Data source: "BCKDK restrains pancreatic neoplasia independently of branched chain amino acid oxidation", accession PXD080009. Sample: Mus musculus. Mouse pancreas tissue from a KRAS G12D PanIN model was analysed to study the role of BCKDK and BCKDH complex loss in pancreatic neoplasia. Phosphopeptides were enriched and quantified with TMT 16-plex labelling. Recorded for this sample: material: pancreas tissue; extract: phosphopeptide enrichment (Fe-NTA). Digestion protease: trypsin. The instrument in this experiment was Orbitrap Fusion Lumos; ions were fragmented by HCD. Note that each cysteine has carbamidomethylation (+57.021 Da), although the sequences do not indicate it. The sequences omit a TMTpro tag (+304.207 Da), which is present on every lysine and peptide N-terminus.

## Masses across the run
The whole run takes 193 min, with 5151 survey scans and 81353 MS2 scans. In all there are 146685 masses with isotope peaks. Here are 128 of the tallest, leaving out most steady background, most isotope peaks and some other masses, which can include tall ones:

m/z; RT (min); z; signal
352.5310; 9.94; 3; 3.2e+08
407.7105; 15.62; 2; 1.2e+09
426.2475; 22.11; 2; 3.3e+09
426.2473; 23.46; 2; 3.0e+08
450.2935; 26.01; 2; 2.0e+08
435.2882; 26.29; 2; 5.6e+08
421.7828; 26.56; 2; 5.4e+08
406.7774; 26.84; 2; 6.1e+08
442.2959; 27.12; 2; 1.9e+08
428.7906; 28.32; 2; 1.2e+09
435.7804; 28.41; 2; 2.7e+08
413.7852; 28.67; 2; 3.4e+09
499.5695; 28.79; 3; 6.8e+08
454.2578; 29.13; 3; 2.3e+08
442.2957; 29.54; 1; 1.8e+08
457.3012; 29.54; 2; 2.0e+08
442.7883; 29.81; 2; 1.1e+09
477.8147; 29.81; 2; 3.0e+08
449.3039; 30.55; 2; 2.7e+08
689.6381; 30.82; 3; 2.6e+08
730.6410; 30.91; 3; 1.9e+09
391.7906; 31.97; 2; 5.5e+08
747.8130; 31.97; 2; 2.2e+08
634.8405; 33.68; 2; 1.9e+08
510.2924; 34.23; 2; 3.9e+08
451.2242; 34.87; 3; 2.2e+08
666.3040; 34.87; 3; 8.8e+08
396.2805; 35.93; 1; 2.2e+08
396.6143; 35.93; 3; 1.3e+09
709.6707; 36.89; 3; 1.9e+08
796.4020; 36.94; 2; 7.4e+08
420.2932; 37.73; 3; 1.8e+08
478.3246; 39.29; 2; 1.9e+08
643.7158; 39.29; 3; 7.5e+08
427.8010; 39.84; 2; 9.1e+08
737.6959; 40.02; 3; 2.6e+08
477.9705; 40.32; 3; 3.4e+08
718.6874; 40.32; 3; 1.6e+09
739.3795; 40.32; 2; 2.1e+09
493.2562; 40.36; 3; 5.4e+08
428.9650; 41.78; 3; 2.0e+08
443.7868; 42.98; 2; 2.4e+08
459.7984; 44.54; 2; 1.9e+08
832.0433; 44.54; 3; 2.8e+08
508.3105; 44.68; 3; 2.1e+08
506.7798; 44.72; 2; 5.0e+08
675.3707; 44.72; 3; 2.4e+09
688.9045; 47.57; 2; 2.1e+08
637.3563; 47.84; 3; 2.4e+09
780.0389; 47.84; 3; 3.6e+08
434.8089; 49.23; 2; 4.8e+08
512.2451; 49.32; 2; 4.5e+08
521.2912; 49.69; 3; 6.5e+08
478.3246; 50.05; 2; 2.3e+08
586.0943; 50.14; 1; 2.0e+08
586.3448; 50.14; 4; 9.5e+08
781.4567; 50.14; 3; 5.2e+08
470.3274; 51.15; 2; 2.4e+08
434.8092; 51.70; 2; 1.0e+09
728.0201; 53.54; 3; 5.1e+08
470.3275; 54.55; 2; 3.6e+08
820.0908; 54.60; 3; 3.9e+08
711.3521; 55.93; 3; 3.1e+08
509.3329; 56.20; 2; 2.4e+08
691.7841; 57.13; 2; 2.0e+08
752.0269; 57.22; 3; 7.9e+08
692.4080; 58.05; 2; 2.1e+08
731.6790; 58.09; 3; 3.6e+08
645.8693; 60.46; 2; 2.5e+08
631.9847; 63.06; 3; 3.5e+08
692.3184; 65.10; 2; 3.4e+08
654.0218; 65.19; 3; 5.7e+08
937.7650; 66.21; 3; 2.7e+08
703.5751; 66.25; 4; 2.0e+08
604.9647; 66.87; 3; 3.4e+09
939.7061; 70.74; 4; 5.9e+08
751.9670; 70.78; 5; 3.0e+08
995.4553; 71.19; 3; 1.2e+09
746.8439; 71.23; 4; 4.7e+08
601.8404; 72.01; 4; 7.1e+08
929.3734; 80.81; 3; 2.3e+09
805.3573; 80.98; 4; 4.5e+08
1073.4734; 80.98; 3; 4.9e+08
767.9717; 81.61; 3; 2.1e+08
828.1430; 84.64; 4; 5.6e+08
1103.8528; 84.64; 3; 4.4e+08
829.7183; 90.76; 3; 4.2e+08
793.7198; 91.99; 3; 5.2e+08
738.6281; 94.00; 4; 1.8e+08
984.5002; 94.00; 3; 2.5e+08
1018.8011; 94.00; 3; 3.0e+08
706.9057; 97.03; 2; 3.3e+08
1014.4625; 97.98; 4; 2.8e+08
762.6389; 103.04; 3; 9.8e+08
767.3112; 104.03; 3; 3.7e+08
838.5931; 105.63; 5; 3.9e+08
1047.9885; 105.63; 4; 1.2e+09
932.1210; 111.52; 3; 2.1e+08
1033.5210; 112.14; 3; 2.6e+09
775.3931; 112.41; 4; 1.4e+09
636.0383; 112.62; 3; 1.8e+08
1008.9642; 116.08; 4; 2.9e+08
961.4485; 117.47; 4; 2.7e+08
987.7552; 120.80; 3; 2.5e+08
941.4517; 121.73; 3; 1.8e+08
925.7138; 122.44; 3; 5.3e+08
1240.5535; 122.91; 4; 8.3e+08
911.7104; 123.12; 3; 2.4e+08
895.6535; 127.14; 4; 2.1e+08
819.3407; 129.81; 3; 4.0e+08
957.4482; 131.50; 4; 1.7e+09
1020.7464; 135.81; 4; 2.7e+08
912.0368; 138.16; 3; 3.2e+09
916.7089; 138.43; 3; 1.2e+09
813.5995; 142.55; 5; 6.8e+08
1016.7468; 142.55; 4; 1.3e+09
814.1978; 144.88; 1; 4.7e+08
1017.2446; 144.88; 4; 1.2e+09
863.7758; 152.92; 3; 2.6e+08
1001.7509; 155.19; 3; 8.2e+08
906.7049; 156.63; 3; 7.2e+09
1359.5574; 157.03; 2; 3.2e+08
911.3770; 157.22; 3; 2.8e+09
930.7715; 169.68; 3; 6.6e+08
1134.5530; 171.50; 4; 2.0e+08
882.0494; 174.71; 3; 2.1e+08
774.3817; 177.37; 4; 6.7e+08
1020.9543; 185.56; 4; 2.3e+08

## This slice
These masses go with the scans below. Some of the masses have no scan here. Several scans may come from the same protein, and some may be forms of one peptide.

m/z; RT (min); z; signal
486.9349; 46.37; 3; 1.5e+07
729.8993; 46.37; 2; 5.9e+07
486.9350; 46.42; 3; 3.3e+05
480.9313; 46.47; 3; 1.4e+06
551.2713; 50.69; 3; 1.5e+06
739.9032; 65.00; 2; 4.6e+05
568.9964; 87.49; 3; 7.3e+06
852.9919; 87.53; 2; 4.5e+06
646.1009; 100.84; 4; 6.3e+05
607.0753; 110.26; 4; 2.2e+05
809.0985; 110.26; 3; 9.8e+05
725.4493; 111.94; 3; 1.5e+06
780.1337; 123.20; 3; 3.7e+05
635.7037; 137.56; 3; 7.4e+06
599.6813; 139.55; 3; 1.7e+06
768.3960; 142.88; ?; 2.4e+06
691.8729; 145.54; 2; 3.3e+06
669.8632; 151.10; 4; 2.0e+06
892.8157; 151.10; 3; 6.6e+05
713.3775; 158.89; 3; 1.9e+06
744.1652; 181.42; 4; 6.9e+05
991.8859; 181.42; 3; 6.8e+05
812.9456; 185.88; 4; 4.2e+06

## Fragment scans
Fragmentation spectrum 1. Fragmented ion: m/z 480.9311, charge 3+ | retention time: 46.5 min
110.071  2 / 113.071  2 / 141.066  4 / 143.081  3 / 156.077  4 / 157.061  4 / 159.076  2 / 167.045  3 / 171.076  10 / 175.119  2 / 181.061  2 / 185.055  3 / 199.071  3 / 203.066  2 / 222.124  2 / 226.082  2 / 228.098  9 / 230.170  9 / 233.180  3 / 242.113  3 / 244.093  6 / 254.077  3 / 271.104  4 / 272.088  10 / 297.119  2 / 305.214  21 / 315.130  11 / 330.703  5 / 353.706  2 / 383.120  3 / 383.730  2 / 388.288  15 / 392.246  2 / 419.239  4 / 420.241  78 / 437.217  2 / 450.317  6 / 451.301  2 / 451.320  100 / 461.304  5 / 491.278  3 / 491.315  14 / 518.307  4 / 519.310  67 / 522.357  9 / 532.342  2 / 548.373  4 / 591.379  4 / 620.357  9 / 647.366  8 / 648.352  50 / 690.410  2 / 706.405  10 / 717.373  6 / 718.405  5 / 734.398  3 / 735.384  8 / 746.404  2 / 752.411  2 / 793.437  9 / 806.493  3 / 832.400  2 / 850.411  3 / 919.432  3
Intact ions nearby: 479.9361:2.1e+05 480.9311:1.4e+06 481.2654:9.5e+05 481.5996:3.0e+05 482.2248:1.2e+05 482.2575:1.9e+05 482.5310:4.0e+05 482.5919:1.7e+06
First choice: DVESDS(-h2o)AK - strong
Protein: Protein disulfide-isomerase (P4hb, P09103)
Annotated peaks: 451.320: y1, 420.241: b1, 519.310: b2, 648.352: b3, 305.214: intact tag, 491.315: a2, 706.405: y4, 272.088: internal-SDS(-h2o), 620.357: a3, 522.357: y2, 793.437: y5, 735.384: b4, 717.373: b4-H2O, 157.061: internal-DS(-h2o)-CO, 141.066: internal-S(-h2o)A, 591.379: y3, 167.045: internal-DS(-h2o)-H2O, 185.055: internal-DS(-h2o), 254.077: internal-SDS(-h2o)-H2O, 850.411: b5, 919.432: b6, 832.400: b5-H2O, 203.066: internal-SD, 353.706: y4 2+, 392.246: a1, 113.071: internal-S(-h2o)A-CO

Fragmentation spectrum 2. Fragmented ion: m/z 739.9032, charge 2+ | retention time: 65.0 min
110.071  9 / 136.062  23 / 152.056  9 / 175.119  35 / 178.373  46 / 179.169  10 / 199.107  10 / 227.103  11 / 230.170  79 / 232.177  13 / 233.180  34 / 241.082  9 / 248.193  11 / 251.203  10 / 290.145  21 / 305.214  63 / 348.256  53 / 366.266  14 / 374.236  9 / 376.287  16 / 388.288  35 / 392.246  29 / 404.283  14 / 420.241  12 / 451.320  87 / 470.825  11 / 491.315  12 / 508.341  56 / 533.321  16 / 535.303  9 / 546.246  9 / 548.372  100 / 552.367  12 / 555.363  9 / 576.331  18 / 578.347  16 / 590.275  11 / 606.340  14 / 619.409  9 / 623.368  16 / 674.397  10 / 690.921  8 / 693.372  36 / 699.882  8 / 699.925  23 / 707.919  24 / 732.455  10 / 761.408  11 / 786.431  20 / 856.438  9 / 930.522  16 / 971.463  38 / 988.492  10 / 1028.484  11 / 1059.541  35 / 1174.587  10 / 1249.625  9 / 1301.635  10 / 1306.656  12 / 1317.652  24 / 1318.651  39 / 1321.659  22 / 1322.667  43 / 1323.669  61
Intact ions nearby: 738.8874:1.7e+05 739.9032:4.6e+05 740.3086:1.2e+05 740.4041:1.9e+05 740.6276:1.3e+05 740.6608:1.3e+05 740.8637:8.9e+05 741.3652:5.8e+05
First choice: SVSDYDGK - very strong
Protein: Protein disulfide-isomerase (P4hb, P09103)
Annotated peaks: 451.320: y1, 305.214: intact tag, 508.341: y2, 971.463: b6, 693.372: b4, 392.246: b1, 786.431: y4, 623.368: y3, 578.347: b3, 606.340: y3-NH3, 491.315: b2, 1028.484: b7, 988.492: y6, 856.438: b5

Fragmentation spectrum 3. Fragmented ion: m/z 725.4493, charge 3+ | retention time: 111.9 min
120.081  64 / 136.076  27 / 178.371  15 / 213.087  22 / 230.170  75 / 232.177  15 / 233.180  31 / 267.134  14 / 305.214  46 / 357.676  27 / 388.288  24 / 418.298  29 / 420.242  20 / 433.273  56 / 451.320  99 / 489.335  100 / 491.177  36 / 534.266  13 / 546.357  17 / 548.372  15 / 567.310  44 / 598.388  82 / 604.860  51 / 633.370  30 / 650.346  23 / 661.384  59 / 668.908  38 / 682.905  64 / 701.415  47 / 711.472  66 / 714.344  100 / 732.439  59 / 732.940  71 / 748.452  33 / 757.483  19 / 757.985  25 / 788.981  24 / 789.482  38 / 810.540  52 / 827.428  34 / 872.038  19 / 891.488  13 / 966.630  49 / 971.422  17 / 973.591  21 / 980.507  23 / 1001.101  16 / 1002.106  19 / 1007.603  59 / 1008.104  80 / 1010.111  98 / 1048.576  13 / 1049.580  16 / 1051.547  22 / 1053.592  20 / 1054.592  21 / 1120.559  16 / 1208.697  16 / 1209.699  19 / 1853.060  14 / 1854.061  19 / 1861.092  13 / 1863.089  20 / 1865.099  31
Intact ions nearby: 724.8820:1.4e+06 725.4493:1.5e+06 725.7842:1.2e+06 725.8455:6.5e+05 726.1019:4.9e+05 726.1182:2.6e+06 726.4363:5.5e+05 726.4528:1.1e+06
First choice: QLDKDGVVLFK - very strong
Protein: Protein disulfide-isomerase (P4hb, P09103)
Annotated peaks: 451.320: y1, 598.388: y2, 732.940: b8 2+ isotope, 711.472: y3, 120.081: imm F, 682.905: b7 2+, 661.384: b3, 732.439: b8 2+, 433.273: b1, 810.540: y4, 604.860: b5 2+, 966.630: y6, 305.214: intact tag, 789.482: b9 2+ isotope, 633.370: b6 2+, 757.985: y8 2+ isotope, 788.981: b9 2+, 757.483: y8 2+, 546.357: b2

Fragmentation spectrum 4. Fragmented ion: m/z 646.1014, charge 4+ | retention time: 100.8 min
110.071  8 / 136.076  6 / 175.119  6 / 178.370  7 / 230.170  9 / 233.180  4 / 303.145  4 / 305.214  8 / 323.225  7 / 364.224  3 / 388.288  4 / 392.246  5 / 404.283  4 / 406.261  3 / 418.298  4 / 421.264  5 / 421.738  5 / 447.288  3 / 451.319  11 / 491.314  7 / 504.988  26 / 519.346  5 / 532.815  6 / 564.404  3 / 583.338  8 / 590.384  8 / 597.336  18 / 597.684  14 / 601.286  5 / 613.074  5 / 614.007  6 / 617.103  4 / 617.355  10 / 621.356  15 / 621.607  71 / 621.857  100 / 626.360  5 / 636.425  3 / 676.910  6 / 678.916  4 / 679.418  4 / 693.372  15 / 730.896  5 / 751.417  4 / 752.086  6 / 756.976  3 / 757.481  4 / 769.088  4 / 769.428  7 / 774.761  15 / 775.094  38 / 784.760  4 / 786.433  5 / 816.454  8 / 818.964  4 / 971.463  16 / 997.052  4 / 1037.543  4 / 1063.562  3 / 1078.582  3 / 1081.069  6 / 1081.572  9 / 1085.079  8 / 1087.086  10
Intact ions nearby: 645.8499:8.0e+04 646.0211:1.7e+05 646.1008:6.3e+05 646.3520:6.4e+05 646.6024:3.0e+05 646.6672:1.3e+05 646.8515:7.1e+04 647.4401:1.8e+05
Relative to scan 2, the neutral mass is about 1102.58 Da heavier. The peaks in common include that scan's b1, b2, b4 and b6.
First choice: SVSDYDGKLS(ph)SFKR - moderate; SVSDYDGKLSS(ph)FKR - very weak
The fragments leave the site open.
Protein: Protein disulfide-isomerase (P4hb, P09103)
Annotated peaks (top candidate): 621.857: prec-H3PO4 4+ isotope, 621.607: prec-H3PO4 4+, 971.463: b6, 693.372: b4, 305.214: intact tag, 491.314: b2, 136.076: imm Y, 175.119: y1, 421.264: y4 2+, 392.246: b1, 730.896: b8 2+, 757.481: y8-H3PO4 2+ isotope, 997.052: y12-H3PO4 2+, 756.976: y8-H3PO4 2+

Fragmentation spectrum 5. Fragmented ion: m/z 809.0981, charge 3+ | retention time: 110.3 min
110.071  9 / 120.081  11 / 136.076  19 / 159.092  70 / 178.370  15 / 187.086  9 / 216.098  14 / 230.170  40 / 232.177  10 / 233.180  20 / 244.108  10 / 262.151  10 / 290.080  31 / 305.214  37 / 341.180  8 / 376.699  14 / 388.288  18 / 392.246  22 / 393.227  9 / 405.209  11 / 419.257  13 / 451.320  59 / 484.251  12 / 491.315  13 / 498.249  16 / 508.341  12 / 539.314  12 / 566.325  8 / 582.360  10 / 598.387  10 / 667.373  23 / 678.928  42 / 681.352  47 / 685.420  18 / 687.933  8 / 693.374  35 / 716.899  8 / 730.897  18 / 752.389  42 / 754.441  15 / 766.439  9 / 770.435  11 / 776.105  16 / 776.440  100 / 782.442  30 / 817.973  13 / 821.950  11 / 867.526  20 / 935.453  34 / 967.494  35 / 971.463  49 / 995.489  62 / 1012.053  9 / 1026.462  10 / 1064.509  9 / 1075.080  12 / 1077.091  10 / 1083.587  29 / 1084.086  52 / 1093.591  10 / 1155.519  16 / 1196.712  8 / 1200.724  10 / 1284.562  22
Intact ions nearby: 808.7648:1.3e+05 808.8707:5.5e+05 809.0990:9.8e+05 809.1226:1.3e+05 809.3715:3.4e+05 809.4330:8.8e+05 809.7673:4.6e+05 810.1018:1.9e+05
Against scan 2, the neutral mass is about 946.48 Da heavier. The peaks in common include scan 2's b1, b2, b4, b6 and y1.
First choice: SVSDYDGKLS(ph)SFK - very strong
Protein: Protein disulfide-isomerase (P4hb, P09103)
Annotated peaks: 776.440: prec-H3PO4 3+, 451.320: y1, 971.463: b6, 678.928: y7-H3PO4 2+, 305.214: intact tag, 693.374: b4, 392.246: b1, 867.526: y5-H3PO4, 136.076: imm Y, 685.420: y3, 730.897: b8 2+, 754.441: y4-H3PO4, 491.315: b2, 817.973: y9-H3PO4 2+, 821.950: b10-H3PO4 2+, 120.081: imm F, 598.387: y2

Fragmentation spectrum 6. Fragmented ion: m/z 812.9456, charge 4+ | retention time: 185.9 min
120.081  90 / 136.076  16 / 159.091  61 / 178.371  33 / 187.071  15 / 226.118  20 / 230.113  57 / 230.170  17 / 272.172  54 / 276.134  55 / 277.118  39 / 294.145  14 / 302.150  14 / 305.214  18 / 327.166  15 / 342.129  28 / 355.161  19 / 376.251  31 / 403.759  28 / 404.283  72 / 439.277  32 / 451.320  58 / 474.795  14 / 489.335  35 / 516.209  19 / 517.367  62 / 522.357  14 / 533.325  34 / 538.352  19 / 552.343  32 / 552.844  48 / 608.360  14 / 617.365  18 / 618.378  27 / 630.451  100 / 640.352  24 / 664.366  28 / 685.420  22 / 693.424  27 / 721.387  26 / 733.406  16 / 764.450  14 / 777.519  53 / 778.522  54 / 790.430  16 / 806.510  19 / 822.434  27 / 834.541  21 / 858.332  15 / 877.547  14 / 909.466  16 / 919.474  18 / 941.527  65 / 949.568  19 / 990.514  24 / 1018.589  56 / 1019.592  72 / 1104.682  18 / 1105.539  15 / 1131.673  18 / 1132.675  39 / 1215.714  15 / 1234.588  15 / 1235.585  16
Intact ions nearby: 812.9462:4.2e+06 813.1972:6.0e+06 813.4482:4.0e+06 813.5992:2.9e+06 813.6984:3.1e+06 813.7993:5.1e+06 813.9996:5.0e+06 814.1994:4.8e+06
First choice: QFLLAAEAIDDIPFGITSNSGVFSK - strong
Protein: Protein disulfide-isomerase (P4hb, P09103)
Annotated peaks: 120.081: imm F, 451.320: y1, 552.343: a2, 693.424: b3, 685.420: y3, 538.352: y2, 806.510: b4, 305.214: intact tag, 877.547: b5

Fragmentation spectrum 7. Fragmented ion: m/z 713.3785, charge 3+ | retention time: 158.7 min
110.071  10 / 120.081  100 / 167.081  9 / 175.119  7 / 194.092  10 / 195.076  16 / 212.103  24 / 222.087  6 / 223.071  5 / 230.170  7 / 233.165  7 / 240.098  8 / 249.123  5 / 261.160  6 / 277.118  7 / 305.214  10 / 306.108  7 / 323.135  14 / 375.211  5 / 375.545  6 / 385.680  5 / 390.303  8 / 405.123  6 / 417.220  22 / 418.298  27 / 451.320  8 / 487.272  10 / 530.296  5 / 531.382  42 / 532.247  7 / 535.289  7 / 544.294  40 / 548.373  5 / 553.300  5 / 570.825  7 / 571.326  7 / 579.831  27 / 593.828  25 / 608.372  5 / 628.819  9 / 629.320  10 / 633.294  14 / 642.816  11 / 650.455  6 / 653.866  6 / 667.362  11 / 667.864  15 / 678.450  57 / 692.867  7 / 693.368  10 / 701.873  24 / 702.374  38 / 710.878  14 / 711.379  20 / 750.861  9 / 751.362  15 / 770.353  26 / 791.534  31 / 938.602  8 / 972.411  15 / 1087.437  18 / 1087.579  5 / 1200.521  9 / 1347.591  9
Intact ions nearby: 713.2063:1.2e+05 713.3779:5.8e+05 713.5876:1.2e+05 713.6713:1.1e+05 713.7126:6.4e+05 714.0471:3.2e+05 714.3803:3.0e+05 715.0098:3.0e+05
First choice: ILFIFIDSDHTDNQR - very strong
Protein: Protein disulfide-isomerase (P4hb, P09103)
Annotated peaks: 120.081: imm F, 678.450: b3, 531.382: b2, 791.534: b4, 418.298: b1, 770.353: y6, 417.220: y3, 1087.437: y9, 972.411: y8, 633.294: y5, 305.214: intact tag, 110.071: imm H, 1200.521: y10, 1347.591: y11, 938.602: b5, 390.303: a1, 175.119: y1, 532.247: y4, 233.165: internal-LF-CO, 261.160: internal-LF, 650.455: a3, 385.680: y6 2+

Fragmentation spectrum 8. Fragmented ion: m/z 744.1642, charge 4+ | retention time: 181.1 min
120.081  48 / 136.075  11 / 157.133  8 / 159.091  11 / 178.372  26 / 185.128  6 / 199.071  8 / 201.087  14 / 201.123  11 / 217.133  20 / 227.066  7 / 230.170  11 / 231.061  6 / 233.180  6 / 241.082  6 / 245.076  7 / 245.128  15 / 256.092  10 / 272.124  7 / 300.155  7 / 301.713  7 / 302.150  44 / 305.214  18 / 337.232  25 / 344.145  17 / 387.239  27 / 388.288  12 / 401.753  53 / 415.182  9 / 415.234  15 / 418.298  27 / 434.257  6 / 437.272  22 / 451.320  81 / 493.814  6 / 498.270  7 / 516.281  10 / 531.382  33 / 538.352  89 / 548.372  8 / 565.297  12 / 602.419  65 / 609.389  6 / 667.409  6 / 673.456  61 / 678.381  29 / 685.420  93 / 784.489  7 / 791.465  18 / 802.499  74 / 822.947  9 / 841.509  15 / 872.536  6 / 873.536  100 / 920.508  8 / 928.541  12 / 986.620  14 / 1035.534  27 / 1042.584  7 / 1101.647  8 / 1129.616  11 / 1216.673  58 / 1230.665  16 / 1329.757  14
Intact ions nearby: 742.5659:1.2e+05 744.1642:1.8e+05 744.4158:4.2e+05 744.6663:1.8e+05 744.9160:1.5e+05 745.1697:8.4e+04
Compared with scan 6, this peptide measures about 275.13 Da lighter. Recurring here: that scan's y1, y2 and y3. Moved by the same mass: that scan's b3 to 418.298 (b1 here), b4 to 531.382 (b2 here), b5 to 602.419 (b3 here).
First choice: LLAAEAIDDIPFGITSNSGVFSK - very strong
Protein: Protein disulfide-isomerase (P4hb, P09103)
Annotated peaks: 873.536: b6, 685.420: y3, 538.352: y2, 451.320: y1, 802.499: b5, 602.419: b3, 673.456: b4, 1216.673: b9, 120.081: imm F, 302.150: internal-PFG, 531.382: b2, 418.298: b1, 217.133: internal-PF-CO, 305.214: intact tag, 344.145: internal-IDD, 1230.665: y9, 841.509: y5, 245.128: internal-PF, 415.234: internal-IPFG, 201.087: internal-AE, 986.620: b7, 1329.757: b10, 928.541: y6, 1129.616: y8, 516.281: internal-PFGIT, 822.947: y13 2+, 415.182: internal-AIDD, 1101.647: b8, 157.133: internal-LA-CO, 1042.584: y7, 272.124: internal-AAE, 784.489: y4, 300.155: internal-AID, 667.409: y3-H2O, 231.061: internal-DD, 185.128: internal-LA

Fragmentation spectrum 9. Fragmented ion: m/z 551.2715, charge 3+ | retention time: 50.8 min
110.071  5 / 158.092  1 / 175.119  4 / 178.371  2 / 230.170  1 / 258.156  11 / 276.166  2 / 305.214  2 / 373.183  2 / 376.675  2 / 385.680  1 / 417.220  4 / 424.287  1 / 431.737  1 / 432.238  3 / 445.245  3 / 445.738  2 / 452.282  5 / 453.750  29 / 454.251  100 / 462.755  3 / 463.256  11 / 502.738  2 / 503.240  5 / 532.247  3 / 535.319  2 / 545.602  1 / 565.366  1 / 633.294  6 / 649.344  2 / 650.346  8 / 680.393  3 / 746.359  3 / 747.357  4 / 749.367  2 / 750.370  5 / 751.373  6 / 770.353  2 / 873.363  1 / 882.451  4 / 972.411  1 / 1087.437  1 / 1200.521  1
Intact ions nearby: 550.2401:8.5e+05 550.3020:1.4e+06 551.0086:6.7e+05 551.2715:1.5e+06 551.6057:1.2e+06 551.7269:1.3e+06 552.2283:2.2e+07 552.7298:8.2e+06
Relative to scan 7, the neutral mass is about 486.32 Da lighter. Shared peaks include that scan's y3, y4, y5, y6, y6 2+, y8, y9 and y10. Moved by the same mass: that scan's b5 to 452.282 (b1 here).
First choice: FIDSDHTDNQR - very strong
Protein: Protein disulfide-isomerase (P4hb, P09103)
Annotated peaks: 633.294: y5, 452.282: b1, 110.071: imm H, 175.119: y1, 882.451: b5, 417.220: y3, 680.393: b3, 532.247: y4, 770.353: y6, 376.675: y6-H2O 2+, 305.214: intact tag, 1087.437: y9, 385.680: y6 2+, 972.411: y8, 1200.521: y10, 565.366: b2, 158.092: y1-NH3, 424.287: a1

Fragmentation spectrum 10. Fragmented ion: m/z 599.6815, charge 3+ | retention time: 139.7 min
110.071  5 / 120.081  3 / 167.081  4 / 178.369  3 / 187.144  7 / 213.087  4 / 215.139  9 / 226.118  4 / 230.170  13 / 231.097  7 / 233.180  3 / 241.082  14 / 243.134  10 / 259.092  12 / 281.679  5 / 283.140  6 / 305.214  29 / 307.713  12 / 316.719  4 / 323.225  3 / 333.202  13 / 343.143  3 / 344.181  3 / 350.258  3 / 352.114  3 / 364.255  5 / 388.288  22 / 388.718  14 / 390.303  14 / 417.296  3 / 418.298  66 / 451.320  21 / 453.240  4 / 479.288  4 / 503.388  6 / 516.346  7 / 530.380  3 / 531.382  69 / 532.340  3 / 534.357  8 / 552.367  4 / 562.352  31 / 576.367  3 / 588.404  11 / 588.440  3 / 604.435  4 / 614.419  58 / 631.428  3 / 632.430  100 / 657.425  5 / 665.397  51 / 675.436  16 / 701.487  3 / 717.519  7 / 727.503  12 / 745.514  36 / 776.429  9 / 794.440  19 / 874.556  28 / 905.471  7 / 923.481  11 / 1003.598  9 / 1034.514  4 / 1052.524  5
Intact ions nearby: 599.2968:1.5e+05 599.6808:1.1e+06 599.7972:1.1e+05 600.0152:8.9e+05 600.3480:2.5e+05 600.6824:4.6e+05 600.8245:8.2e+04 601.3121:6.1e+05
First choice: LITLEEEMT(-h2o)K - strong
Protein: Protein disulfide-isomerase (P4hb, P09103)
Annotated peaks: 632.430: b3, 531.382: b2, 418.298: b1, 614.419: b3-H2O, 665.397: y3, 745.514: b4, 305.214: intact tag, 874.556: b5, 451.320: y1, 794.440: y4, 241.082: internal-EE-H2O, 388.718: y4-H2O 2+, 390.303: a1, 333.202: y3 2+, 727.503: b4-H2O, 259.092: internal-EE, 923.481: y5, 243.134: internal-LE, 215.139: internal-IT, 776.429: y4-H2O, 1003.598: b6, 534.357: y2, 717.519: a4, 516.346: y2-H2O, 231.097: internal-EE-CO, 187.144: internal-IT-CO, 905.471: y5-H2O, 503.388: a2, 1052.524: y6, 1034.514: y6-H2O, 604.435: a3, 453.240: y5-H2O 2+, 344.181: internal-TLE

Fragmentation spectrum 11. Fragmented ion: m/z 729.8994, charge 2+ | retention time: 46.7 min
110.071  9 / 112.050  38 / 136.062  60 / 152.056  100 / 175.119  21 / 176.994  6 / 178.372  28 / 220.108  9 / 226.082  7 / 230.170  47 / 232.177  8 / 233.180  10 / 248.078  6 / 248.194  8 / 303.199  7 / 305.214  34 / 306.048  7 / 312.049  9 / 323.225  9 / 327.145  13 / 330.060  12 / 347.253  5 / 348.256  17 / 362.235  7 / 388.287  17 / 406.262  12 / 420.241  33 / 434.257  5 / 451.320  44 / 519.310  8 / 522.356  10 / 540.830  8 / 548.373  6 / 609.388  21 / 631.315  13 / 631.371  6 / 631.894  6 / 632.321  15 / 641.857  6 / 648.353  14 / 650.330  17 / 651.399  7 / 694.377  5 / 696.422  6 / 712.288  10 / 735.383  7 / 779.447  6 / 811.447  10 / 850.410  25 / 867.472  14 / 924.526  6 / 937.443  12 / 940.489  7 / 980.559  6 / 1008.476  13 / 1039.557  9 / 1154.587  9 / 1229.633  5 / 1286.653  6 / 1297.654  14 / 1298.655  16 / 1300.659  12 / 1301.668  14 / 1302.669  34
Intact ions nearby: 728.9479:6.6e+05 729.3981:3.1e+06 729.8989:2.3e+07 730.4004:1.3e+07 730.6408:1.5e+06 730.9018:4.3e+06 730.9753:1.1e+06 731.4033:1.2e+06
Against scan 1, this peptide measures about 18.01 Da heavier. Shared peaks include scan 1's b1, b2, b3, b4, b5, y1 and y2. Moved by the same mass: scan 1's b6 to 937.443, y3 to 609.388, y5 to 811.447.
First choice: DVESDSAK - very strong
Protein: Protein disulfide-isomerase (P4hb, P09103)
Annotated peaks: 451.320: y1, 305.214: intact tag, 420.241: b1, 850.410: b5, 609.388: y3, 648.353: b3, 1008.476: b7, 937.443: b6, 522.356: y2, 811.447: y5, 1039.557: y7, 519.310: b2, 940.489: y6, 735.383: b4

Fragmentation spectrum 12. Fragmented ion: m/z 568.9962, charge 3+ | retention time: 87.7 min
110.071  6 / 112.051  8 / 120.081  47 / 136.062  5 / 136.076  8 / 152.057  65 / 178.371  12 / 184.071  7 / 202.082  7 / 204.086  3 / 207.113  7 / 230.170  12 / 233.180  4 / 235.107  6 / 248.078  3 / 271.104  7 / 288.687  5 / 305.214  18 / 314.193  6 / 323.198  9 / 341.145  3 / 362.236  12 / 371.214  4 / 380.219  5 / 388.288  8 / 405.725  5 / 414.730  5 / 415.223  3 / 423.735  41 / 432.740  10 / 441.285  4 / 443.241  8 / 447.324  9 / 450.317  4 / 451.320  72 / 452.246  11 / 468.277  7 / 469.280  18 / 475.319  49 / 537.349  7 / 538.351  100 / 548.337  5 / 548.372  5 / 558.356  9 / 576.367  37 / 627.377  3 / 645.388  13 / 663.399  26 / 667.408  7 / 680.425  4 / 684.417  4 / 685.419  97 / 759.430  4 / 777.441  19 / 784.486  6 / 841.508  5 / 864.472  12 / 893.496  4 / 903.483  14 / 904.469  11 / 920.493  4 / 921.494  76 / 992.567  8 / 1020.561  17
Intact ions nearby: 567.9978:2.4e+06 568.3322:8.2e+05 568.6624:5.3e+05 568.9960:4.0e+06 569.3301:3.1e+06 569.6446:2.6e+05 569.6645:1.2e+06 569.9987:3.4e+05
Relative to scan 8, the neutral mass is about 1268.66 Da lighter. Recurring here: that scan's y1, y2, y3, y4 and y5.
First choice: GITSNSGVFSK - very strong
Protein: Protein disulfide-isomerase (P4hb, P09103)
Annotated peaks: 538.351: y2, 685.419: y3, 921.494: b7, 451.320: y1, 475.319: b2, 120.081: imm F, 576.367: b3, 663.399: b4, 777.441: b5, 305.214: intact tag, 1020.561: b8, 903.483: b7-H2O, 645.388: b4-H2O, 362.236: b1, 864.472: b6, 904.469: b7-NH3, 447.324: a2, 558.356: b3-H2O, 992.567: a8, 202.082: internal-SN, 207.113: internal-FS-CO, 667.408: y3-H2O, 184.071: internal-SN-H2O, 784.486: y4, 235.107: internal-FS, 841.508: y5, 548.372: a3, 759.430: b5-H2O, 893.496: a7

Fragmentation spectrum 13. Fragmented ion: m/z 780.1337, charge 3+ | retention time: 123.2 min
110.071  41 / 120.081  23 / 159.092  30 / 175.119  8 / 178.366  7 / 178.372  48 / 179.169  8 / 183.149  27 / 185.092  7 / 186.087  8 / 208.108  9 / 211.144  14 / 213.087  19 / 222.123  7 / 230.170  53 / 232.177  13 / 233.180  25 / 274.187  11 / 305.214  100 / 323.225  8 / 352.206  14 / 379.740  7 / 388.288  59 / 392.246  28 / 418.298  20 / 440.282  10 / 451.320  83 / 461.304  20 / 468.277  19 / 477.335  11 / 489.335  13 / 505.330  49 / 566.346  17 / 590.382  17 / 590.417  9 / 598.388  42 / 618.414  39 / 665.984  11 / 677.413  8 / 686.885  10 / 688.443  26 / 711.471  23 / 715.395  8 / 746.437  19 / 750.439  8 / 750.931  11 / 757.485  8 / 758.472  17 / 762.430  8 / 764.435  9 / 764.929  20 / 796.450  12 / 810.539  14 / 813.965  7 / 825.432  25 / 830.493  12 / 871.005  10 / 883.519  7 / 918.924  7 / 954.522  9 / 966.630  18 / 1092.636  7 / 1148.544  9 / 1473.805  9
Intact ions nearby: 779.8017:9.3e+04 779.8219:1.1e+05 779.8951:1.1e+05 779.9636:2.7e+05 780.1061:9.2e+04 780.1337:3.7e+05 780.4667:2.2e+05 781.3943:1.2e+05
Compared with scan 3, this peptide measures about 164.05 Da heavier. Shared peaks include scan 3's y1, y2, y3, y4, y6 and y8 2+. Moved by the same mass, divided by the ion's charge: scan 3's b3 to 825.432 (b4 here), b5 2+ to 686.885 (b6 2+ here), b6 2+ to 715.395 (b7 2+ here), b7 2+ to 764.929 (b8 2+ here), b9 2+ to 871.005 (b10 2+ here).
First choice: YQ(deam)LDKDGVVLFK - strong
Protein: Protein disulfide-isomerase (P4hb, P09103)
Annotated peaks: 305.214: intact tag, 451.320: y1, 598.388: y2, 825.432: b4, 120.081: imm F, 711.471: y3, 764.929: b8 2+, 468.277: b1, 966.630: y6, 810.539: y4, 440.282: a1, 871.005: b10 2+, 686.885: b6 2+, 757.485: y8 2+, 715.395: b7 2+

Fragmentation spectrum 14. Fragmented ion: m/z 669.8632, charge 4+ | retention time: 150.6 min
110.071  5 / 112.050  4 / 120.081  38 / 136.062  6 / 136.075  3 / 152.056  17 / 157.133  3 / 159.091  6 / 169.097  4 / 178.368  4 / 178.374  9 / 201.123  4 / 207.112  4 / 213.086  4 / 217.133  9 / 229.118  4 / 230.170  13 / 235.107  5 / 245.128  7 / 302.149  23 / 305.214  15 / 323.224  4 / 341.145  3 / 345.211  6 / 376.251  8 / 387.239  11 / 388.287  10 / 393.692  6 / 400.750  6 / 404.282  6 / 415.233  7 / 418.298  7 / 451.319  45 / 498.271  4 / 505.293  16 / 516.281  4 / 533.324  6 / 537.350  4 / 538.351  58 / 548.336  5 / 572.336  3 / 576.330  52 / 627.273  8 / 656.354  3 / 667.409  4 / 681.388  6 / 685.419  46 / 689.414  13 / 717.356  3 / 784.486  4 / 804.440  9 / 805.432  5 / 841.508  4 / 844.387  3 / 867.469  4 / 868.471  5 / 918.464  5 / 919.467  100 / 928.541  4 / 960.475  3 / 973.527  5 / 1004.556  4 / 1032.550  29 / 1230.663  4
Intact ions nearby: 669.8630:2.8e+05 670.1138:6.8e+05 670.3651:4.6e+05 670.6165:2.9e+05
Compared with scan 8, this peptide measures about 297.20 Da lighter. Shared peaks include that scan's y1, y2, y3, y4, y5, y6 and y9. Shifted by that mass: that scan's b4 to 376.251 (b1 here), b5 to 505.293 (b2 here), b6 to 576.330 (b3 here), b7 to 689.414 (b4 here), b8 to 804.440 (b5 here).
First choice: AEAIDDIPFGITSNSGVFSK - very strong
Protein: Protein disulfide-isomerase (P4hb, P09103)
Annotated peaks: 919.467: b6, 538.351: y2, 576.330: b3, 685.419: y3, 451.319: y1, 120.081: imm F, 1032.550: b7, 302.149: internal-PFG, 505.293: b2, 305.214: intact tag, 689.414: b4, 217.133: internal-PF-CO, 804.440: b5, 376.251: b1, 245.128: internal-PF, 415.233: internal-IPFG, 548.336: a3, 235.107: internal-FS, 1230.663: y9, 1004.556: a7, 841.508: y5, 207.112: internal-FS-CO, 784.486: y4, 229.118: internal-ID, 928.541: y6, 201.123: internal-ID-CO, 667.409: y3-H2O, 516.281: internal-PFGIT

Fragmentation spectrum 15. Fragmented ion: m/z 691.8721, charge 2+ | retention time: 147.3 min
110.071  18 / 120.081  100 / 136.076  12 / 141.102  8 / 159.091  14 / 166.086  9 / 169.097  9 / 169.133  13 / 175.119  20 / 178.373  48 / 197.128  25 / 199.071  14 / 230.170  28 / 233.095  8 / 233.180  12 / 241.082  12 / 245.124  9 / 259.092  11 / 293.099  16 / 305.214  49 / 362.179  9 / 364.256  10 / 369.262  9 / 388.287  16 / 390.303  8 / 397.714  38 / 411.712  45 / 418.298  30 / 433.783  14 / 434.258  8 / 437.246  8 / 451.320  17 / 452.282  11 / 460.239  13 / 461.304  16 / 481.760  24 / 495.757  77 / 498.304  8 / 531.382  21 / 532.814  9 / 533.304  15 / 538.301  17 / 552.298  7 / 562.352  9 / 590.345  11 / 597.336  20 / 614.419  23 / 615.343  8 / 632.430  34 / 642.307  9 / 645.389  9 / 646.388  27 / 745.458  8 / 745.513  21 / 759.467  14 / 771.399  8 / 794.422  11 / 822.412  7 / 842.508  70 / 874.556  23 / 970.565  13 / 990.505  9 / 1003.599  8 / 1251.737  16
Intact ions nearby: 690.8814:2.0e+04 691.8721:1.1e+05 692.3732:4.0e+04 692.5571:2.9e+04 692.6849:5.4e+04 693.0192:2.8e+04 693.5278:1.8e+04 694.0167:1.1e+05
Against scan 10, the neutral mass is about 414.29 Da lighter. Recurring here: scan 10's b1, b2, b3, b4, b5 and b6.
First choice: LITLEEEMT - moderate
Protein: Protein disulfide-isomerase (P4hb, P09103), if the peptide is right
Annotated peaks: 305.214: intact tag, 632.430: b3, 418.298: b1, 614.419: b3-H2O, 874.556: b5, 531.382: b2, 745.513: b4, 390.303: a1, 1003.599: b6, 233.095: y2-H2O

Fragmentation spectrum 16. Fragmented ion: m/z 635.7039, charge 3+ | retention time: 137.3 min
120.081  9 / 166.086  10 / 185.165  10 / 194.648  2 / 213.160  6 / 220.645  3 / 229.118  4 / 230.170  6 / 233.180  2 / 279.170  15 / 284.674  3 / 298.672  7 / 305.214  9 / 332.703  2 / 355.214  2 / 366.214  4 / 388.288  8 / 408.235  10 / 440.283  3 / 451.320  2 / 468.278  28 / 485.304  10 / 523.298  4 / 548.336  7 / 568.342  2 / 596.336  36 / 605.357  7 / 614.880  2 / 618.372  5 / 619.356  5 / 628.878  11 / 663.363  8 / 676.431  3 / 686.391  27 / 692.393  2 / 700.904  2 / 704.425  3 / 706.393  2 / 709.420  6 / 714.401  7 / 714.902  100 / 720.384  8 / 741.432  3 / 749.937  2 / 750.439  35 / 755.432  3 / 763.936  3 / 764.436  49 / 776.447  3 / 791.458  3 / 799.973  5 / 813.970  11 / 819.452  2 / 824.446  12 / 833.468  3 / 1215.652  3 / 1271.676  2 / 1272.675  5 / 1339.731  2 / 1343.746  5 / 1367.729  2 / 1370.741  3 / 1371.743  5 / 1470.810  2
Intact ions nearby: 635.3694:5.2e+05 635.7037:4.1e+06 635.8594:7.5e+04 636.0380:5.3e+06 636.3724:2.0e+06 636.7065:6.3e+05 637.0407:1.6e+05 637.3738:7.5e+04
First choice: YQLDKDGVVLF - very strong
Protein: Protein disulfide-isomerase (P4hb, P09103)
Annotated peaks: 714.902: b7 2+, 764.436: b8 2+, 596.336: b2, 468.278: b1, 686.391: b6 2+, 279.170: y2, 824.446: b4, 813.970: b9 2+, 628.878: b5 2+, 185.165: internal-VL-CO, 166.086: y1, 305.214: intact tag, 120.081: imm F, 720.384: internal-DKDG, 663.363: internal-DKD, 605.357: internal-KDG, 548.336: internal-DK, 213.160: internal-VL, 709.420: b3, 229.118: internal-LD, 704.425: internal-KDGV, 755.432: b8-H2O 2+, 440.283: a1, 776.447: internal-LDKD, 706.393: b7-NH3 2+, 692.393: b3-NH3, 568.342: a2

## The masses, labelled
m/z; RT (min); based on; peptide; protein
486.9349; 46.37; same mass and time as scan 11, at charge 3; DVESDSAK; P4hb
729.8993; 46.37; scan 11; DVESDSAK; P4hb
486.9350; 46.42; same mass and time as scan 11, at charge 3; DVESDSAK; P4hb
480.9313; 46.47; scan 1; DVESDS(-h2o)AK; P4hb
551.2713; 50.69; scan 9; FIDSDHTDNQR; P4hb
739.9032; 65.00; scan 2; SVSDYDGK; P4hb
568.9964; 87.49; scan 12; GITSNSGVFSK; P4hb
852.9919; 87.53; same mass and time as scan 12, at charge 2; GITSNSGVFSK; P4hb
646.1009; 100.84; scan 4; SVSDYDGKLS(ph)SFKR (site uncertain); P4hb
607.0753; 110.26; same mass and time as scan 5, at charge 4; SVSDYDGKLS(ph)SFK; P4hb
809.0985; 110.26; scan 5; SVSDYDGKLS(ph)SFK; P4hb
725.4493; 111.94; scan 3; QLDKDGVVLFK; P4hb
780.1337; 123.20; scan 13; YQ(deam)LDKDGVVLFK; P4hb
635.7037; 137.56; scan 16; YQLDKDGVVLF; P4hb
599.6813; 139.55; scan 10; LITLEEEMT(-h2o)K; P4hb
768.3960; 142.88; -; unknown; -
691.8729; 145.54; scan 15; LITLEEEMT (uncertain); P4hb, if the peptide is right
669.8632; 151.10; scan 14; AEAIDDIPFGITSNSGVFSK; P4hb
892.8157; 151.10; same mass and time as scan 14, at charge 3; AEAIDDIPFGITSNSGVFSK; P4hb
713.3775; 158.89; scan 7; ILFIFIDSDHTDNQR; P4hb
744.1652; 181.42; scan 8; LLAAEAIDDIPFGITSNSGVFSK; P4hb
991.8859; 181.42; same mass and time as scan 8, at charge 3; LLAAEAIDDIPFGITSNSGVFSK; P4hb
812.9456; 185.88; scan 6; QFLLAAEAIDDIPFGITSNSGVFSK; P4hb

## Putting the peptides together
- Scans 1, 2, 3, 4, 5, 6, 7, 8, 9, 10, 11, 12, 13, 14 and 16: 14 peptides of Protein disulfide-isomerase (P4hb, P09103). These scans cover residues 165-209, 266-279, 288-302 and 319-328 of its 509 residues. Scan 15 may belong here too.